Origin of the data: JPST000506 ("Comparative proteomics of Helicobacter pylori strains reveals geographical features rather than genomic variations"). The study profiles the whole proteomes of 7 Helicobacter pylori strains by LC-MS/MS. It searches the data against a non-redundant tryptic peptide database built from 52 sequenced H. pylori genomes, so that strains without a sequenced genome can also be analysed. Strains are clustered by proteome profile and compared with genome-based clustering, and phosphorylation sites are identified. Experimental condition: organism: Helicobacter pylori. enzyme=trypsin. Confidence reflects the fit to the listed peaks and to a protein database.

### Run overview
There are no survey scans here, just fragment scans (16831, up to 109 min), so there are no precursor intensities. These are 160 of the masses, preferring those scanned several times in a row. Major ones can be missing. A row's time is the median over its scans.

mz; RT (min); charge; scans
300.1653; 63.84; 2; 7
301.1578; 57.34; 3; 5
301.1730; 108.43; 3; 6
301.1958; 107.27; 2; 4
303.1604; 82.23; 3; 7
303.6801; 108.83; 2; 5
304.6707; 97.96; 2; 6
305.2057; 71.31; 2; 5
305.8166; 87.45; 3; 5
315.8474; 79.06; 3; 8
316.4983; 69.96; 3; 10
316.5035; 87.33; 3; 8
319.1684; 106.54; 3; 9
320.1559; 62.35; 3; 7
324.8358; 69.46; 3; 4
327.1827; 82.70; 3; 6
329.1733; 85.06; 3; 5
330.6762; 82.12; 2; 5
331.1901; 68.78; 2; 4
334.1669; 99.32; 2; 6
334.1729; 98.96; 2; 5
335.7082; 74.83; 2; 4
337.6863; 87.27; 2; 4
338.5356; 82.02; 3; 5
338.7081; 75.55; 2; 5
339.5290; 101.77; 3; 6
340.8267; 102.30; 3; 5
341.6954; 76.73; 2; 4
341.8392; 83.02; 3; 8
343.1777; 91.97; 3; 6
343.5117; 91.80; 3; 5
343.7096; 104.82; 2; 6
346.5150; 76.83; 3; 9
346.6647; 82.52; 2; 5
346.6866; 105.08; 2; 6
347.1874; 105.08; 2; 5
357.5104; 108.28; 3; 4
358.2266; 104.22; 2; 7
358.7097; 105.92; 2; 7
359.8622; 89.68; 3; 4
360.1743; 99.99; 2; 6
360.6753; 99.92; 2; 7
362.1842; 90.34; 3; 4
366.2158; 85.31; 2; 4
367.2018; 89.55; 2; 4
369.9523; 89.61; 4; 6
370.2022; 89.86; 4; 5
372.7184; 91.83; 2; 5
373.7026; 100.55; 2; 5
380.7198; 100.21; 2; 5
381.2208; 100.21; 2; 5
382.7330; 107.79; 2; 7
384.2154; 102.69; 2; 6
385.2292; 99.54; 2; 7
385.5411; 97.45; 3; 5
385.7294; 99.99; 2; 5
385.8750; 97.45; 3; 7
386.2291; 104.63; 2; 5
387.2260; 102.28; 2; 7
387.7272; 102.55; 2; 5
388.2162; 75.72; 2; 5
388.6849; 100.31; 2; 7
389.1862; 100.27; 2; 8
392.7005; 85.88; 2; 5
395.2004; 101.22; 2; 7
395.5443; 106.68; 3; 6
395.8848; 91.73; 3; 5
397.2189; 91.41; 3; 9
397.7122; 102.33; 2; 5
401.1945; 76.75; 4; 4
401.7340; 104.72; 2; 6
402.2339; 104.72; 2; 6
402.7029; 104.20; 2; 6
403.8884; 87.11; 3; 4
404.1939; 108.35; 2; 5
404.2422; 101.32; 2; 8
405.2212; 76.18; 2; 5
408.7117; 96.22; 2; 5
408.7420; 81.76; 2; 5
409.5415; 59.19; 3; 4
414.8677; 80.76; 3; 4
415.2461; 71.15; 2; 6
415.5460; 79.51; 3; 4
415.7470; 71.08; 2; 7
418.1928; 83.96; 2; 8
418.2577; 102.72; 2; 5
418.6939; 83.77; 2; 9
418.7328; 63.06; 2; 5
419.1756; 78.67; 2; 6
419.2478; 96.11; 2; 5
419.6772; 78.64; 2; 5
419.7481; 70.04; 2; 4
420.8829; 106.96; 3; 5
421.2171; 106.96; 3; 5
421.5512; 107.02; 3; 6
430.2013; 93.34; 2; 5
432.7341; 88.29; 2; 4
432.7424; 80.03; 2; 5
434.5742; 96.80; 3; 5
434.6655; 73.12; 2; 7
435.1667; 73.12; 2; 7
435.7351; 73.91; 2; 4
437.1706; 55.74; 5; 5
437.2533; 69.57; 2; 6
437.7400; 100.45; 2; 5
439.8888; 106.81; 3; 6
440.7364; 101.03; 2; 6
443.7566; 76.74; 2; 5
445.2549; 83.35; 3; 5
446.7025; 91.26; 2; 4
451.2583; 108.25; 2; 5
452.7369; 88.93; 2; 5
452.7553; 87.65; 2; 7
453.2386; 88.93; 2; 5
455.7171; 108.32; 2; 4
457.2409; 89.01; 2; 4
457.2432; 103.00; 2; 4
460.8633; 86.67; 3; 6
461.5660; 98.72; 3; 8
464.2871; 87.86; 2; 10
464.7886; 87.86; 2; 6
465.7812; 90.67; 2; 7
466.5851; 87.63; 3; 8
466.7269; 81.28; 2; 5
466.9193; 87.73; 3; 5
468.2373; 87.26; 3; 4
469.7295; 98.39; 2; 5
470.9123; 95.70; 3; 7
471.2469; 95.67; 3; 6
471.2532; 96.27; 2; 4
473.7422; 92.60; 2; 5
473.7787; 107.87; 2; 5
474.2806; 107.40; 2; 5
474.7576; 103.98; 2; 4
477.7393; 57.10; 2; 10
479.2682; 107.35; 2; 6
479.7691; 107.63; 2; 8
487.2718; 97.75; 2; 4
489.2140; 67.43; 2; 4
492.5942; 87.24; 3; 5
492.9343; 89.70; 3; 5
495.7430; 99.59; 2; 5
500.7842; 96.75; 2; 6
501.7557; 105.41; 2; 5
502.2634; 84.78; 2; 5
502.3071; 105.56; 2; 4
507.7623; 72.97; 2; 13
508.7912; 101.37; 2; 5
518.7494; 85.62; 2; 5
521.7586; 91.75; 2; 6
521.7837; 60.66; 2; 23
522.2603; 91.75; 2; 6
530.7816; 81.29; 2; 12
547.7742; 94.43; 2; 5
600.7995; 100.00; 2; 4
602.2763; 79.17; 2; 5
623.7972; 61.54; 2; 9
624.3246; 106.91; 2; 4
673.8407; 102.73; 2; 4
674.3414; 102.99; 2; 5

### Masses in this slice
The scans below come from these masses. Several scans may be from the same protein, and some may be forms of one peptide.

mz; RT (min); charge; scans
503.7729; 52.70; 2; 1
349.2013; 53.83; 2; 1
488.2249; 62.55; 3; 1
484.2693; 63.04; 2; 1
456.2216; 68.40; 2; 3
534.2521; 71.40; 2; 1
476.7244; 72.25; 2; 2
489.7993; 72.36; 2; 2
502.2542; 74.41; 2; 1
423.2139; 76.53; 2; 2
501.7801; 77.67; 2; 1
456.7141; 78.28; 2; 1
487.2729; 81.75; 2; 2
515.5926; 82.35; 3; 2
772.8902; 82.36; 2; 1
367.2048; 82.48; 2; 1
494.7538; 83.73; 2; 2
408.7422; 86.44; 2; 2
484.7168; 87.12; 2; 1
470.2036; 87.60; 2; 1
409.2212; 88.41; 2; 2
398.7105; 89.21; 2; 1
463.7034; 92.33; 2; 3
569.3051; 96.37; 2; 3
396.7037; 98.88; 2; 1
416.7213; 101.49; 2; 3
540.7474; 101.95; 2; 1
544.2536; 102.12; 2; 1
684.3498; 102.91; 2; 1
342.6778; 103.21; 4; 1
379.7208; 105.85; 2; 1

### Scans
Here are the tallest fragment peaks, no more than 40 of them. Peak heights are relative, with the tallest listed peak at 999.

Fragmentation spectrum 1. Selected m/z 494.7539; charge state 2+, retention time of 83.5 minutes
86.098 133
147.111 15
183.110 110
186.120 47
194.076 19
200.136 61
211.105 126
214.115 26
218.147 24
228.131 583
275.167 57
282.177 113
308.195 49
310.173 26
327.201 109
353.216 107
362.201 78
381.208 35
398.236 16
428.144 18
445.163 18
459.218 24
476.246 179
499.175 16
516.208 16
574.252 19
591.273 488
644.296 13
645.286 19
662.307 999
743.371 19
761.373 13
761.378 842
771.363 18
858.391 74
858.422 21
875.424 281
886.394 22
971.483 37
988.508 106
Call: LNVADNSGAK (very strong, 99%)
Explained peaks: 86.098 = immonium L/I, 147.111 = y1, 186.120 = NV-CO internal, 200.136 = a2, 211.105 = b2-NH3, 214.115 = NV internal, 218.147 = y2, 228.131 = b2, 275.167 = y3, 310.173 = b3-NH3, 327.201 = b3, 362.201 = y4, 381.208 = b4-NH3, 398.236 = b4, 459.218 = y5-NH3, 476.246 = y5, 574.252 = y6-NH3, 591.273 = y6, 644.296 = y7-H2O, 645.286 = y7-NH3, 662.307 = y7, 743.371 = y8-H2O, 761.378 = y8, 771.363 = b8, 858.391 = y9-NH3, 875.424 = y9

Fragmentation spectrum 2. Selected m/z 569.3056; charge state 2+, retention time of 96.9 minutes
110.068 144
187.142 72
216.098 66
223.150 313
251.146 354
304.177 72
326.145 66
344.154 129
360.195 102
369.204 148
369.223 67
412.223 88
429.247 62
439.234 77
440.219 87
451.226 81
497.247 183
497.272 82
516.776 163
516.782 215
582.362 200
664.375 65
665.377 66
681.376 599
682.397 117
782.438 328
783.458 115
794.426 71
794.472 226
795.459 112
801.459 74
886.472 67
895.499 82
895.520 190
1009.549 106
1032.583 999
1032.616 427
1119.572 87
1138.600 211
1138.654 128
Call: GANTLIAHQGR (very strong, 99%)
Explained peaks: 326.145 = b4-H2O, 344.154 = b4, 360.195 = y3, 439.234 = b5-H2O, 440.219 = b5-NH3, 681.376 = y6, 794.472 = y7, 895.520 = y8, 1009.549 = y9

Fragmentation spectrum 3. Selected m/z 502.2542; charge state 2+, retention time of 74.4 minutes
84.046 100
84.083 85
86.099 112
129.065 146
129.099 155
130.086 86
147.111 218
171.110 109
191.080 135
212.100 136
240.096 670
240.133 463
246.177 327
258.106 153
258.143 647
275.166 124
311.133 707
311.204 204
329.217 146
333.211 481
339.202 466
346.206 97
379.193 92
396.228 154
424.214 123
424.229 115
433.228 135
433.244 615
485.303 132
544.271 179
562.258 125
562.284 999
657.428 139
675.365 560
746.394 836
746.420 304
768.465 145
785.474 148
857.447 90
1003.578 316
Call: EQALESAQK (very strong, 99%)
Explained peaks: 86.099 = immonium L/I, 130.086 = y1-NH3, 147.111 = y1, 240.096 = b2-H2O, 258.106 = b2, 258.143 = y2-NH3, 275.166 = y2, 311.133 = b3-H2O, 346.206 = y3, 424.214 = b4-H2O, 433.244 = y4, 544.271 = y5-H2O, 562.284 = y5, 675.365 = y6, 746.394 = y7, 857.447 = y8-NH3

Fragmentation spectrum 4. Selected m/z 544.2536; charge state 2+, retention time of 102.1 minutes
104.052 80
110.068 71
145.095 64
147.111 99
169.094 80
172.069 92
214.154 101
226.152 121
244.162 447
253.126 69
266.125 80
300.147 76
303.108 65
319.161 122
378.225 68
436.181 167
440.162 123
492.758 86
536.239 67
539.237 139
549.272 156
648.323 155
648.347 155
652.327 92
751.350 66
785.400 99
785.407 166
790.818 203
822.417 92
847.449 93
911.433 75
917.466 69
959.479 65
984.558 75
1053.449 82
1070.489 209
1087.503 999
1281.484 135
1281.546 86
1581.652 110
Call: NGMHVIC[Carbamidomethyl]EK (very strong, 99%)
Explained peaks: 104.052 = immonium M, 147.111 = y1, 172.069 = b2, 303.108 = b3, 436.181 = y3, 539.237 = b5, 549.272 = y4, 648.347 = y5, 652.327 = b6, 785.400 = y6, 1087.503 = parent

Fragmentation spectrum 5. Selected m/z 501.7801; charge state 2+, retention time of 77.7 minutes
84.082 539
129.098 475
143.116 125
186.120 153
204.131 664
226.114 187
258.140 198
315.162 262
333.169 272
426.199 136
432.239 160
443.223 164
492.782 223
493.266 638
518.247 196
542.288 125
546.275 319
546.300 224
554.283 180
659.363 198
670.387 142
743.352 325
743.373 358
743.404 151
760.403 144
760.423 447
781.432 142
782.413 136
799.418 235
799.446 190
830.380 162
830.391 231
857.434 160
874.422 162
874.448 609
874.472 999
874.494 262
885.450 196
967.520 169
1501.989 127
Call: KNTLNVEGK (very strong, 99%)
Explained peaks: 186.120 = y2-H2O, 204.131 = y2, 226.114 = b2-NH3, 315.162 = y3-H2O, 333.169 = y3, 432.239 = y4, 493.266 = parent-NH3^2+, 546.275 = y5, 554.283 = b5-NH3, 659.363 = y6, 670.387 = b6, 743.373 = y7-NH3, 760.403 = y7, 799.418 = b7, 857.434 = y8-NH3, 874.448 = y8

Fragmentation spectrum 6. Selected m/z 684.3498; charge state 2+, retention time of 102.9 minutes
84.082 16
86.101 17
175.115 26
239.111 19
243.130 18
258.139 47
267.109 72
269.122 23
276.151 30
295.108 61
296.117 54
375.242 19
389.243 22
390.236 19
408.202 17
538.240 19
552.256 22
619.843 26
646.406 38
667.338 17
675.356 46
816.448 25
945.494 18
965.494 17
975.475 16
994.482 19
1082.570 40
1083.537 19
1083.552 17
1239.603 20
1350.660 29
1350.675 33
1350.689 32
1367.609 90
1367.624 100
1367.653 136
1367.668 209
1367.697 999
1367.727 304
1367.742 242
Call: ERHEQIAEISR (strong, 90%)
Explained peaks: 269.122 = b2-NH3, 375.242 = y3, 552.256 = b4, 619.843 = y10^2+, 675.356 = parent-H2O^2+, 816.448 = y7, 945.494 = y8, 975.475 = b8-H2O, 1082.570 = y9

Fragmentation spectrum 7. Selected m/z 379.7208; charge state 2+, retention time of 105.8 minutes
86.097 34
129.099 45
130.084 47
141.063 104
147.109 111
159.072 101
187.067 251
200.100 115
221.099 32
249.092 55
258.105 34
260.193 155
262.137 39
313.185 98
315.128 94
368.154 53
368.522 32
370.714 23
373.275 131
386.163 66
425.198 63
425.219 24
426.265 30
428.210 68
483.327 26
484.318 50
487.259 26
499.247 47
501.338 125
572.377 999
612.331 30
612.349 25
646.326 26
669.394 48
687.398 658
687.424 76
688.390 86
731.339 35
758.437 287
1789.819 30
Call: ADAQILK (very strong, 99%)
Explained peaks: 86.097 = immonium L/I, 130.084 = y1-NH3, 147.109 = y1, 159.072 = a2, 187.067 = b2, 200.100 = AQ internal, 258.105 = b3, 260.193 = y2, 313.185 = AQI internal, 315.128 = DAQ internal, 368.154 = b4-H2O, 370.714 = parent-H2O^2+, 373.275 = y3, 386.163 = b4, 426.265 = AQIL internal, 428.210 = DAQI internal, 483.327 = y4-H2O, 484.318 = y4-NH3, 499.247 = b5, 501.338 = y4, 572.377 = y5, 612.331 = b6, 669.394 = y6-H2O, 687.398 = y6, 758.437 = parent

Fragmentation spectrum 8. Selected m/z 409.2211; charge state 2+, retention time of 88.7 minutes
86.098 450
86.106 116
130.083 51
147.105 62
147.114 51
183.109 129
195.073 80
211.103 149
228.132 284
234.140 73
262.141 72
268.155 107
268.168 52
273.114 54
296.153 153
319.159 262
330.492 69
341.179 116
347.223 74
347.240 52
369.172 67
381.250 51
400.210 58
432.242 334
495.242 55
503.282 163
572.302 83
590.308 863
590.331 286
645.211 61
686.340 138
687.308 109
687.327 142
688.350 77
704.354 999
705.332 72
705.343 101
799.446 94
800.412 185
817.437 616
Call: LNSALGDK (very strong, 99%)
Explained peaks: 86.098 = immonium L/I, 147.114 = y1, 228.132 = b2, 262.141 = y2, 319.159 = y3, 369.172 = b4-NH3, 432.242 = y4, 503.282 = y5, 572.302 = y6-H2O, 590.308 = y6, 686.340 = y7-H2O, 687.327 = y7-NH3, 704.354 = y7, 817.437 = parent

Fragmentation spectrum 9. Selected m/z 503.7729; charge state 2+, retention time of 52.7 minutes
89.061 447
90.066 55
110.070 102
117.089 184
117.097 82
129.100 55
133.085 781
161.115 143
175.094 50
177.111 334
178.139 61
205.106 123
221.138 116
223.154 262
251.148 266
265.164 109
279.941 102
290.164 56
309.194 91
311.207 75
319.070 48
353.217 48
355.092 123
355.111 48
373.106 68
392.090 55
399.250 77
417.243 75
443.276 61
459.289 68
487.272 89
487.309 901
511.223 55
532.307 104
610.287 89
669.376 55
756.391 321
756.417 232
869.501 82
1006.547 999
Call: HISHASQVK (very strong, 98%)
Explained peaks: 110.070 = immonium H, 223.154 = a2, 251.148 = b2, 532.307 = y5, 669.376 = y6, 756.391 = y7, 869.501 = y8, 1006.547 = parent

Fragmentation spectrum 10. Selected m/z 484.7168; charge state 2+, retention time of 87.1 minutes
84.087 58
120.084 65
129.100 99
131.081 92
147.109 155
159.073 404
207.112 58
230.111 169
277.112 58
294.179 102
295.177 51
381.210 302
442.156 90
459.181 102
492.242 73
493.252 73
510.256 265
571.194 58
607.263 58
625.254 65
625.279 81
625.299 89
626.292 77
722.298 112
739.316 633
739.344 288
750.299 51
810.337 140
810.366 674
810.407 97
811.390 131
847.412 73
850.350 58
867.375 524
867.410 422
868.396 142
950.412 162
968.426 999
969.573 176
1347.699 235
Call: TGANDESFK (very strong, 99%)
Explained peaks: 129.100 = y1-H2O, 131.081 = a2, 159.073 = b2, 230.111 = b3, 294.179 = y2, 381.210 = y3, 442.156 = b5-NH3, 459.181 = b5, 492.242 = y4-H2O, 510.256 = y4, 571.194 = b6-NH3, 607.263 = y5-H2O, 625.279 = y5, 722.298 = y6-NH3, 739.316 = y6, 810.366 = y7, 850.350 = y8-NH3, 867.375 = y8, 968.426 = parent

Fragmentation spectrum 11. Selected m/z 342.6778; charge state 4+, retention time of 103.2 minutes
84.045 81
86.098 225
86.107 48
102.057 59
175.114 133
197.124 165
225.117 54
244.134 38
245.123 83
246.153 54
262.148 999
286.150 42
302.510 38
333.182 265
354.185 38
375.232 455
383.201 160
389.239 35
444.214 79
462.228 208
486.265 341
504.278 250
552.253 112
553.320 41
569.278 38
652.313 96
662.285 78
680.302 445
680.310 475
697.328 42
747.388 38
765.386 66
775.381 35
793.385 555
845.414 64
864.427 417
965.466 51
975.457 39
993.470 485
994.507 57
Call: ERHEQIAEISR (very strong, 99%)
Explained peaks: 84.045 = immonium E-H2O, 86.098 = immonium L/I, 102.057 = a1, 245.123 = y2-NH3, 262.148 = y2, 286.150 = b2, 375.232 = y3, 486.265 = y4-H2O, 504.278 = y4, 552.253 = b4, 652.313 = a5, 680.310 = b5, 775.381 = b6-H2O, 793.385 = b6, 864.427 = b7, 975.457 = b8-H2O, 993.470 = b8

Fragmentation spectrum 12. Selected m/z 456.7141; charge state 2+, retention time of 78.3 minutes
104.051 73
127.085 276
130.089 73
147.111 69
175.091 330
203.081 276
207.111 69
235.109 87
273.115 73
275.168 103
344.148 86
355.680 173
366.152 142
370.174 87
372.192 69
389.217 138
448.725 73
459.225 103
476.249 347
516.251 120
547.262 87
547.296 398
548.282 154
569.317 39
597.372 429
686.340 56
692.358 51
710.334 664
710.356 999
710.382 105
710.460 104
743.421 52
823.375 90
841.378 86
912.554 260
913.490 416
Call: AMYASNAGK (very strong, 99%)
Explained peaks: 104.051 = immonium M, 130.089 = y1-NH3, 147.111 = y1, 175.091 = a2, 235.109 = YA internal, 275.168 = y3, 355.680 = y7^2+, 366.152 = b3, 372.192 = y4-NH3, 389.217 = y4, 459.225 = y5-NH3, 476.249 = y5, 547.296 = y6, 710.356 = y7, 823.375 = y8-H2O, 841.378 = y8

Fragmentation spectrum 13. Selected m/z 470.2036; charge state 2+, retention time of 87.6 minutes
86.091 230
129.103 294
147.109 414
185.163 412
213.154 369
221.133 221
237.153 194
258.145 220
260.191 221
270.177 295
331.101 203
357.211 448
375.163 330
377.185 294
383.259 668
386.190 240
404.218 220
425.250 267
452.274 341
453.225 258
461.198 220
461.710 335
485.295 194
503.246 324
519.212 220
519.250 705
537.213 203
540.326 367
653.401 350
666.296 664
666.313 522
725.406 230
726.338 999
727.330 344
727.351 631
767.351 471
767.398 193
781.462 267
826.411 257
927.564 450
Call: GDTFDEQK (very strong, 99%)
Explained peaks: 129.103 = y1-H2O, 258.145 = y2-NH3, 404.218 = y3, 461.198 = parent-H2O^2+, 519.250 = y4, 666.313 = y5, 767.351 = y6

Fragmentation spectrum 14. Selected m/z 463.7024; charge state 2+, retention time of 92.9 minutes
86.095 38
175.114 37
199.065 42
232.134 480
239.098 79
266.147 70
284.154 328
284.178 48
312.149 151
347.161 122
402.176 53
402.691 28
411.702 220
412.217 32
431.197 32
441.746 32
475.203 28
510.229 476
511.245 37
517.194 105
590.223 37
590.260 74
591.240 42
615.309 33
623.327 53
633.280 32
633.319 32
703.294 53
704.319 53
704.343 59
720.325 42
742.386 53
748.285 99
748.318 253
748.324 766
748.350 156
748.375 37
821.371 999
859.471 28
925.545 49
Call: none found

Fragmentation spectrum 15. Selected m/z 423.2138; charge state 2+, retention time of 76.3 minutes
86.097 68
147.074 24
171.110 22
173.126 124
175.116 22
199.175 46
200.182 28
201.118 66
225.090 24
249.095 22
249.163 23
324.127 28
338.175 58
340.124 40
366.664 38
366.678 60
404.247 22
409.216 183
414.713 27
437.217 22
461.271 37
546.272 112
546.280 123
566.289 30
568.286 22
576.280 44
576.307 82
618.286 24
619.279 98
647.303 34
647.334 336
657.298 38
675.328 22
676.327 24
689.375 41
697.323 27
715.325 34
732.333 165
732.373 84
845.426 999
Call: LGEHAYR (very strong, 98%)
Explained peaks: 86.097 = immonium L/I, 171.110 = b2, 175.116 = y1, 324.127 = GEH internal, 366.678 = y6^2+, 409.216 = y3, 437.217 = b4, 546.280 = y4, 657.298 = y5-H2O, 675.328 = y5, 715.325 = y6-NH3, 732.333 = y6, 845.426 = parent

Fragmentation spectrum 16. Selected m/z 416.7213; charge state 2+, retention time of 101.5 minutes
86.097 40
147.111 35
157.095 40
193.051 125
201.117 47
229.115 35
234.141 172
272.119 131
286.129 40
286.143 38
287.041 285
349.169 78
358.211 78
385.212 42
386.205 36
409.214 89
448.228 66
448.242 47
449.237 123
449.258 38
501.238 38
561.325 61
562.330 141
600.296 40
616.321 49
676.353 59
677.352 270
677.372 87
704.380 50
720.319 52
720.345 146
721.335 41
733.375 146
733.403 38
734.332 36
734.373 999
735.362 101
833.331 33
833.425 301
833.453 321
Call: VGDIVDSK (very strong, 99%)
Explained peaks: 86.097 = immonium L/I, 147.111 = y1, 157.095 = b2, 234.141 = y2, 272.119 = b3, 349.169 = y3, 385.212 = b4, 448.242 = y4, 561.325 = y5, 676.353 = y6, 733.375 = y7

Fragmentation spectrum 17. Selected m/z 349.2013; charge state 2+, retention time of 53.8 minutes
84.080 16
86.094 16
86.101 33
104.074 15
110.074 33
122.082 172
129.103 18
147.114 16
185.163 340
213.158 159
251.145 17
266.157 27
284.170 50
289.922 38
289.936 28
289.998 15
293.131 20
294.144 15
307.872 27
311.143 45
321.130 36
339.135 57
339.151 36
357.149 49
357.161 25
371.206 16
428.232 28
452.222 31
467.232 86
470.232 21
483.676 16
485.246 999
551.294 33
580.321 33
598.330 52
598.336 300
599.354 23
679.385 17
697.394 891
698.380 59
Call: VLGGSHK (very strong, 99%)
Explained peaks: 84.080 = immonium K-NH3, 86.094 = immonium L/I, 110.074 = immonium H, 129.103 = y1-H2O, 147.114 = y1, 185.163 = a2, 213.158 = b2, 284.170 = y2, 371.206 = y3, 428.232 = y4, 467.232 = y5-H2O, 485.246 = y5, 551.294 = b6, 580.321 = y6-H2O, 598.330 = y6, 697.394 = parent

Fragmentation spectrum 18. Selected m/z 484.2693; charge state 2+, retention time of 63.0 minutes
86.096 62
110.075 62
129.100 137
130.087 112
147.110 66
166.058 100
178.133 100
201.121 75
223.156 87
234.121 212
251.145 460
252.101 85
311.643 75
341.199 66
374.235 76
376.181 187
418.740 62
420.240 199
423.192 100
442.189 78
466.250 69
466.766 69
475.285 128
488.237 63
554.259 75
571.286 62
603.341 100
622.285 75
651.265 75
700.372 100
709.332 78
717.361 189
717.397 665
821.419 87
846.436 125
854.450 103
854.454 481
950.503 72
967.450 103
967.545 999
Call: LHNQTNLK (very strong, 99%)
Explained peaks: 86.096 = immonium L/I, 129.100 = y1-H2O, 130.087 = y1-NH3, 147.110 = y1, 223.156 = a2, 251.145 = b2, 374.235 = y3, 475.285 = y4, 603.341 = y5, 700.372 = y6-NH3, 717.397 = y6, 821.419 = b7, 854.450 = y7

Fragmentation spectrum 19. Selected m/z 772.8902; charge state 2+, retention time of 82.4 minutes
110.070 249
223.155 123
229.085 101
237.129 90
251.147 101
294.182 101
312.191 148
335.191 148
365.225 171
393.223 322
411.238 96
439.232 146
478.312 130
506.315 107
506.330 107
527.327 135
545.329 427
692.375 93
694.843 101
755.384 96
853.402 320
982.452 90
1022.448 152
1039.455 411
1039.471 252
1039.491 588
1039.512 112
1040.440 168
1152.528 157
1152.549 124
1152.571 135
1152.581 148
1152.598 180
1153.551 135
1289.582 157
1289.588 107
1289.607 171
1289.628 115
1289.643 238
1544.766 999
Call: GVVHIGEHQNQNGR (strong, 90%)
Explained peaks: 110.070 = immonium H, 393.223 = b4, 478.312 = a5, 506.315 = b5, 545.329 = b6-H2O, 692.375 = b7, 694.843 = y12^2+, 853.402 = y7, 982.452 = y8, 1022.448 = y9-NH3, 1039.471 = y9, 1152.549 = y10, 1289.607 = y11, 1544.766 = parent

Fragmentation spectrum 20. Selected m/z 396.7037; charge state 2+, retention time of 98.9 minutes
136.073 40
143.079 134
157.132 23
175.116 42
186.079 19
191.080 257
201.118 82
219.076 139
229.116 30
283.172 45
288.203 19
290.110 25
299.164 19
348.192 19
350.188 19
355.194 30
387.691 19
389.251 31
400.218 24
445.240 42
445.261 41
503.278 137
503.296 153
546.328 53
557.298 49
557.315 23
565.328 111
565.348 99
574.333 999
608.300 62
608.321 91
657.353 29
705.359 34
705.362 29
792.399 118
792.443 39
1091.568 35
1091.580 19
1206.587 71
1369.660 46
Call: SMANTLR (very strong, 99%)
Explained peaks: 175.116 = y1, 219.076 = b2, 288.203 = y2, 389.251 = y3, 400.218 = ANTL internal, 503.296 = y4, 557.298 = y5-NH3, 574.333 = y5, 705.362 = y6, 792.399 = parent

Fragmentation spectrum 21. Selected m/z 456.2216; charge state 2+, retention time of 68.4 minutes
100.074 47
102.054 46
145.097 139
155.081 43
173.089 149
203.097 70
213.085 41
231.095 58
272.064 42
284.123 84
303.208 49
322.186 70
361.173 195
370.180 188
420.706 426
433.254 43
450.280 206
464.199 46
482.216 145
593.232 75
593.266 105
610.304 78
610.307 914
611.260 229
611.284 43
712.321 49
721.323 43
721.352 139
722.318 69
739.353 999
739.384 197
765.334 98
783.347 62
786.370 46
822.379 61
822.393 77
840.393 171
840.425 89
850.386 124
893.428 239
Call: ATEC[Carbamidomethyl]FRK (very strong, 99%)
Explained peaks: 102.054 = immonium E, 145.097 = a2, 155.081 = b2-H2O, 173.089 = b2, 213.085 = TE-H2O internal, 231.095 = TE internal, 284.123 = b3-H2O, 303.208 = y2, 361.173 = y5-H2O^2+, 370.180 = y5^2+, 420.706 = y6^2+, 433.254 = y3-NH3, 450.280 = y3, 610.307 = y4, 721.352 = y5-H2O, 722.318 = y5-NH3, 739.353 = y5, 765.334 = b6, 822.393 = y6-H2O, 840.393 = y6

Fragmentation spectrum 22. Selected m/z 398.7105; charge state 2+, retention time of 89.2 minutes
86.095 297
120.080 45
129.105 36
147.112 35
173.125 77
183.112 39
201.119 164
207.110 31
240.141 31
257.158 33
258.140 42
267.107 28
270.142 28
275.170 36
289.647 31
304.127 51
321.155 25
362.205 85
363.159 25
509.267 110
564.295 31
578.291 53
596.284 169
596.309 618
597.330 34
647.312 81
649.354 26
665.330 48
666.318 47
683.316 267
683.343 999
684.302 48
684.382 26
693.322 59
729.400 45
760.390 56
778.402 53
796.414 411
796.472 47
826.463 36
Call: LSSFSQK (very strong, 99%)
Explained peaks: 86.095 = immonium L/I, 120.080 = immonium F, 147.112 = y1, 173.125 = a2, 183.112 = b2-H2O, 258.140 = y2-NH3, 270.142 = b3-H2O, 275.170 = y2, 289.647 = y5-H2O^2+, 362.205 = y3, 509.267 = y4, 578.291 = y5-H2O, 596.309 = y5, 665.330 = y6-H2O, 666.318 = y6-NH3, 683.343 = y6

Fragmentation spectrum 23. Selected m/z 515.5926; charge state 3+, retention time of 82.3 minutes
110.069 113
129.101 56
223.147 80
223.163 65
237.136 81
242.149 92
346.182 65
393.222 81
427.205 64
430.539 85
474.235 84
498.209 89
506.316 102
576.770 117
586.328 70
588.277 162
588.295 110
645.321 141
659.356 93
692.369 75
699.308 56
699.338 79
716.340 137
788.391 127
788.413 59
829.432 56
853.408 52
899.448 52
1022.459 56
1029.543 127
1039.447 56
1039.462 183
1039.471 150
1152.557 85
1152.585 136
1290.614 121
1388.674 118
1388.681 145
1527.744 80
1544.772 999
Same neutral mass as scan 19, at another charge and at about the same time. The peaks in common include scan 19's b4, b5, b7, y7, y9 and y10.
Call: GVVHIGEHQNQNGR (very strong, 99%)
Explained peaks: 110.069 = immonium H, 129.101 = a2, 346.182 = y3, 393.222 = b4, 427.205 = y7^2+, 430.539 = y11^3+, 474.235 = y4, 506.316 = b5, 576.770 = y10^2+, 588.277 = y5, 645.321 = y11^2+, 692.369 = b7, 699.308 = y6-NH3, 716.340 = y6, 829.432 = b8, 853.408 = y7, 1022.459 = y9-NH3, 1039.462 = y9, 1152.557 = y10, 1388.681 = y12

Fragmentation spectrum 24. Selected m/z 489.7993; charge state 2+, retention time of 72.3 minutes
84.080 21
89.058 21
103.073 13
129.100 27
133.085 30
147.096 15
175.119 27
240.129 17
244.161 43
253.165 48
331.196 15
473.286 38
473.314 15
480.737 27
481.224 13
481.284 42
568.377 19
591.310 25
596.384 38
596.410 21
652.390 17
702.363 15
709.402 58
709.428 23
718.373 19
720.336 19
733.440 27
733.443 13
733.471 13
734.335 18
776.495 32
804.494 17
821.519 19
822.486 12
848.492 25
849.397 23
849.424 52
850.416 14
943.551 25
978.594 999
Call: LRGGIVHAR (strong, 90%)
Explained peaks: 175.119 = y1, 253.165 = b2-NH3, 481.284 = parent-NH3^2+, 596.384 = b6, 652.390 = y6, 709.402 = y7, 733.443 = b7, 804.494 = b8, 848.492 = y8-NH3, 978.594 = parent

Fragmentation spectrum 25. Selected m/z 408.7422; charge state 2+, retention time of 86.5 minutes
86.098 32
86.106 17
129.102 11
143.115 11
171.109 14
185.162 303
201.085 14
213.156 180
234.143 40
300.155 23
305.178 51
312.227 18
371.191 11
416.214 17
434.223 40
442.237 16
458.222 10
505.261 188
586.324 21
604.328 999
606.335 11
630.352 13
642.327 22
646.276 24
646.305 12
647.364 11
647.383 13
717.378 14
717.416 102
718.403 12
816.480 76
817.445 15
Call: VIVAEASK (very strong, 99%)
Explained peaks: 86.098 = immonium L/I, 129.102 = y1-H2O, 185.162 = a2, 201.085 = AE internal, 213.156 = b2, 234.143 = y2, 300.155 = VAE internal, 305.178 = y3, 312.227 = b3, 371.191 = VAEA internal, 416.214 = y4-H2O, 434.223 = y4, 505.261 = y5, 586.324 = y6-H2O, 604.328 = y6, 717.416 = y7, 816.480 = parent

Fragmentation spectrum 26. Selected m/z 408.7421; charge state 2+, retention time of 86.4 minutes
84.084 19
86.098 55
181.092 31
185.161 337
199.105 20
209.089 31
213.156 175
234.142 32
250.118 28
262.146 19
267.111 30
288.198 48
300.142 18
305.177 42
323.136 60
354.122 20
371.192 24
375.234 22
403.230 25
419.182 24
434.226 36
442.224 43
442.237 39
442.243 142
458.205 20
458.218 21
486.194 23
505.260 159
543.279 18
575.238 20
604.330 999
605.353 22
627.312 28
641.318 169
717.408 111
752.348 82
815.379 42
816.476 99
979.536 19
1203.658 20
The same precursor as scan 25 and at about the same time. Recurring here: scan 25's b2, y2, y3, y4, y5, y6 and y7.
Call: VIVAEASK (very strong, 99%)
Explained peaks: 86.098 = immonium L/I, 185.161 = a2, 213.156 = b2, 234.142 = y2, 305.177 = y3, 371.192 = VAEA internal, 434.226 = y4, 505.260 = y5, 604.330 = y6, 717.408 = y7, 816.476 = parent

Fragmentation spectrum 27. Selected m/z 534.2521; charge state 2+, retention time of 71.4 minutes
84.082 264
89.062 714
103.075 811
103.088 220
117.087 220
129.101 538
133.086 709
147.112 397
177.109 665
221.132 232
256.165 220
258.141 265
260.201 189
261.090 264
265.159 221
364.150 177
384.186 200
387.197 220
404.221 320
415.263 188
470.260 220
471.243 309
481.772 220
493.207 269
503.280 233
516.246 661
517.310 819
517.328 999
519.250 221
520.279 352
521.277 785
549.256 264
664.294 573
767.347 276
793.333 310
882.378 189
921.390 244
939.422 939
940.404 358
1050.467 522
Relative to scan 13, the neutral mass is about 128.10 Da heavier. Recurring here: scan 13's y3, y4 and y6.
Call: KGDTFDEQK (very strong, 99%)
Explained peaks: 129.101 = y1-H2O, 147.112 = y1, 258.141 = y2-NH3, 364.150 = DTF internal, 384.186 = y6^2+, 404.221 = y3, 519.250 = y4, 549.256 = b5, 664.294 = b6, 767.347 = y6, 793.333 = b7, 882.378 = y7, 921.390 = b8, 939.422 = y8

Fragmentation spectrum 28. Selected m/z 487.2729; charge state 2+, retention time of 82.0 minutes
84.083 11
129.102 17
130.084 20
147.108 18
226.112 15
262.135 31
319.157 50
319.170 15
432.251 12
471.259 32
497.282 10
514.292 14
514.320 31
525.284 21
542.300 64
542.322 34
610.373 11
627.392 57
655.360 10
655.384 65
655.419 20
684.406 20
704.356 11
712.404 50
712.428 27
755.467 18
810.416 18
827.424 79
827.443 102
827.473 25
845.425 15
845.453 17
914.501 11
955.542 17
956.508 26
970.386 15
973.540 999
Against scan 8, the neutral mass is about 156.10 Da heavier. Recurring here: scan 8's y2, y3, y4 and y7.
Call: RLNSALGDK (very strong, 99%)
Explained peaks: 129.102 = y1-H2O, 130.084 = y1-NH3, 262.135 = y2, 319.157 = y3, 432.251 = y4, 471.259 = b4, 525.284 = b5-NH3, 542.300 = b5, 627.392 = a6, 655.384 = b6, 684.406 = a7, 704.356 = y7, 712.404 = b7, 810.416 = b8-NH3, 827.443 = b8, 973.540 = parent

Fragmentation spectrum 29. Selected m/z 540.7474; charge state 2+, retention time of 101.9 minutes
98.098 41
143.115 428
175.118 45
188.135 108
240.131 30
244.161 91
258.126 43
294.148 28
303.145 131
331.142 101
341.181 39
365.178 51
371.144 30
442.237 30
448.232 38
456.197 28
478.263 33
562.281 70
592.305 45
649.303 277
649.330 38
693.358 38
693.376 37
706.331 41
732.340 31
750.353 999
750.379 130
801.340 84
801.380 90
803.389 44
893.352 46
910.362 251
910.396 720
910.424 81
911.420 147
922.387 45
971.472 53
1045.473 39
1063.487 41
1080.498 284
Call: [Carbamidomethyl]-IC[Carbamidomethyl]TSNC[Carbamidomethyl]IR (strong, 85%)
Explained peaks: 175.118 = y1, 303.145 = a2, 331.142 = b2, 448.232 = y3, 649.303 = y5, 732.340 = y6-H2O, 750.353 = y6, 893.352 = y7-NH3

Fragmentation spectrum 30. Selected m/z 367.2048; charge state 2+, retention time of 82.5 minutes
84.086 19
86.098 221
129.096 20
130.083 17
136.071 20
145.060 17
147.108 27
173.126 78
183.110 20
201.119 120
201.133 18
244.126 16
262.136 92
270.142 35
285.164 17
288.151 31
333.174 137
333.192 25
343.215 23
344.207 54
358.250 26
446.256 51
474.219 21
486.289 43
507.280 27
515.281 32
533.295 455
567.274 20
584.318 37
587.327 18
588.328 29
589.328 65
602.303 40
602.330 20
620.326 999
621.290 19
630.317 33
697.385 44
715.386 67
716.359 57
Call: ISSLADK (very strong, 99%)
Explained peaks: 86.098 = immonium L/I, 130.083 = y1-NH3, 173.126 = a2, 183.110 = b2-H2O, 201.119 = b2, 244.126 = y2-H2O, 262.136 = y2, 270.142 = b3-H2O, 288.151 = b3, 333.174 = y3, 446.256 = y4, 515.281 = y5-H2O, 533.295 = y5, 602.303 = y6-H2O, 620.326 = y6

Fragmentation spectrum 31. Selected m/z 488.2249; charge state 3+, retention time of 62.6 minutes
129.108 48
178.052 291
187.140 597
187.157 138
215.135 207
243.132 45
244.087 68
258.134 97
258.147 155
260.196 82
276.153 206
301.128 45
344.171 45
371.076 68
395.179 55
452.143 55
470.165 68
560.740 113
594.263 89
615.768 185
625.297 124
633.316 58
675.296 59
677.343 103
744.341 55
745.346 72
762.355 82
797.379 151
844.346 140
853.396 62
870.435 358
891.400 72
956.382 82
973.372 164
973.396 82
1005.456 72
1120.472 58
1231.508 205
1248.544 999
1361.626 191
Call: TLENNEENKDEK (very strong, 99%)
Explained peaks: 187.140 = a2, 215.135 = b2, 243.132 = LE internal, 258.147 = y2-H2O, 276.153 = y2, 594.263 = b10^2+, 615.768 = y10-H2O^2+, 633.316 = y5, 744.341 = y6-H2O, 745.346 = y6-NH3, 762.355 = y6, 891.400 = y7, 1005.456 = y8, 1231.508 = y10-NH3, 1248.544 = y10, 1361.626 = y11

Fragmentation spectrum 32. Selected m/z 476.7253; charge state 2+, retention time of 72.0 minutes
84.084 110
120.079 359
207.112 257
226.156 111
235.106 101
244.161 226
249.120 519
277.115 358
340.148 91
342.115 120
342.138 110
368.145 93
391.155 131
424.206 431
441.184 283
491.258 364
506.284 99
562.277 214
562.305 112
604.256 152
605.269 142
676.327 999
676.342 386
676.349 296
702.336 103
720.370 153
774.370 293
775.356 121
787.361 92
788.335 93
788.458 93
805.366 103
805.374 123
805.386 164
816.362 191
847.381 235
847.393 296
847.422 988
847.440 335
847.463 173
Call: FENASTQR (very strong, 98%)
Explained peaks: 120.079 = immonium F, 249.120 = a2, 277.115 = b2, 391.155 = b3, 491.258 = y4, 562.305 = y5, 676.342 = y6, 787.361 = y7-H2O, 805.374 = y7

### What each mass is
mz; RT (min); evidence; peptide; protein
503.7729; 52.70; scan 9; HISHASQVK; Acetone carboxylase subunit alpha (A0ABD4B4G7)
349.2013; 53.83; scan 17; VLGGSHK; rplN
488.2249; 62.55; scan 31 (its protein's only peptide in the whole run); TLENNEENKDEK; Potassium transporter TrkA (A0A7K1NZ18) (rests on one peptide)
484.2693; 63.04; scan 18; LHNQTNLK; ftsY
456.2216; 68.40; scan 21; ATEC[Carbamidomethyl]FRK; beta-lactamase (A0AB36KBJ5)
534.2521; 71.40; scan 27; KGDTFDEQK; bamA
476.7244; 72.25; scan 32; FENASTQR; nuoI
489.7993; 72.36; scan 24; LRGGIVHAR; Acetone carboxylase subunit alpha (A0ABD4B4G7)
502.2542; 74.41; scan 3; EQALESAQK; Replicative DNA helicase (A0A6F8EFF1)
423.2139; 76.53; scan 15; LGEHAYR; mnmG
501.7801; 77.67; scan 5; KNTLNVEGK; a variant or close relative of Lipoprotein (A0A855VLK6)
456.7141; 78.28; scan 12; AMYASNAGK; site-specific DNA-methyltransferase (adenine-specific) (A0A438XZ86)
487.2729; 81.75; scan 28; RLNSALGDK; HP_1037
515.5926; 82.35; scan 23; GVVHIGEHQNQNGR; mnmG
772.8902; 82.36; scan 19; GVVHIGEHQNQNGR; mnmG
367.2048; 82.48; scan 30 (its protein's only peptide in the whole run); ISSLADK; der (rests on one peptide)
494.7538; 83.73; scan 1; LNVADNSGAK; rplN
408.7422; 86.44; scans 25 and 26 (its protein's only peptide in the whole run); VIVAEASK; Ferrochelatase (A0AB74KRB0) (rests on one peptide)
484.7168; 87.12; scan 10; TGANDESFK; Acetone carboxylase subunit alpha (A0ABD4B4G7)
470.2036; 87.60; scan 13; GDTFDEQK; bamA
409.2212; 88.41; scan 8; LNSALGDK; HP_1037
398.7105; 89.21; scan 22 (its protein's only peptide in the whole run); LSSFSQK; Lipopolysaccharide biosynthesis protein (A0A2T6SXF9) (rests on one peptide)
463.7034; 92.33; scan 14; unknown; -
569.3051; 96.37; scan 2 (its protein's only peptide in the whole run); GANTLIAHQGR; nnrE (rests on one peptide)
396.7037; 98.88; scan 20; SMANTLR; Transketolase (A0AAE5NZV5)
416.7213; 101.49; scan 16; VGDIVDSK; bamA
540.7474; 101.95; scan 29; [Carbamidomethyl]-IC[Carbamidomethyl]TSNC[Carbamidomethyl]IR; nuoI
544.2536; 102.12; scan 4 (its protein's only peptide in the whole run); NGMHVIC[Carbamidomethyl]EK; Oxidoreductase (A0A2A6YLP3) (rests on one peptide)
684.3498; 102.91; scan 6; ERHEQIAEISR; Replicative DNA helicase (A0A6F8EFF1)
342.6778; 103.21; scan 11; ERHEQIAEISR; Replicative DNA helicase (A0A6F8EFF1)
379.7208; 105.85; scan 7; ADAQILK; bamA

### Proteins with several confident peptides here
- Scans 1 and 17: 2 peptides of Large ribosomal subunit protein uL14 (rplN, P56039). These scans cover residues 8-17 and 24-30 of its 122 residues.
- Scans 3, 6 and 11: 2 peptides of Replicative DNA helicase (A0A6F8EFF1). These scans cover residues 119-127 and 326-336 of its 488 residues.
- Scans 7, 13, 16 and 27: 4 peptides of Outer membrane protein assembly factor BamA (bamA, O25369). These scans cover residues 96-103, 165-173 and 350-356 of its 916 residues.
- Scans 8 and 28: 2 peptides of Aminopeptidase HP_1037 (HP_1037, O25681). These scans cover residues 99-107 of its 357 residues.
- Scans 9, 10 and 24: 3 peptides of Acetone carboxylase subunit alpha (AM496_06920, A0ABD4B4G7). These scans cover residues 51-59, 193-201 and 580-588 of its 765 residues.
- Scans 15, 19 and 23: 2 peptides of tRNA uridine 5-carboxymethylaminomethyl modification enzyme MnmG (mnmG, P56138). These scans cover residues 159-172 and 445-451 of its 621 residues.
- Scans 29 and 32: 2 peptides of NADH-quinone oxidoreductase subunit I (nuoI, O25858). These scans cover residues 91-98 and 142-149 of its 220 residues.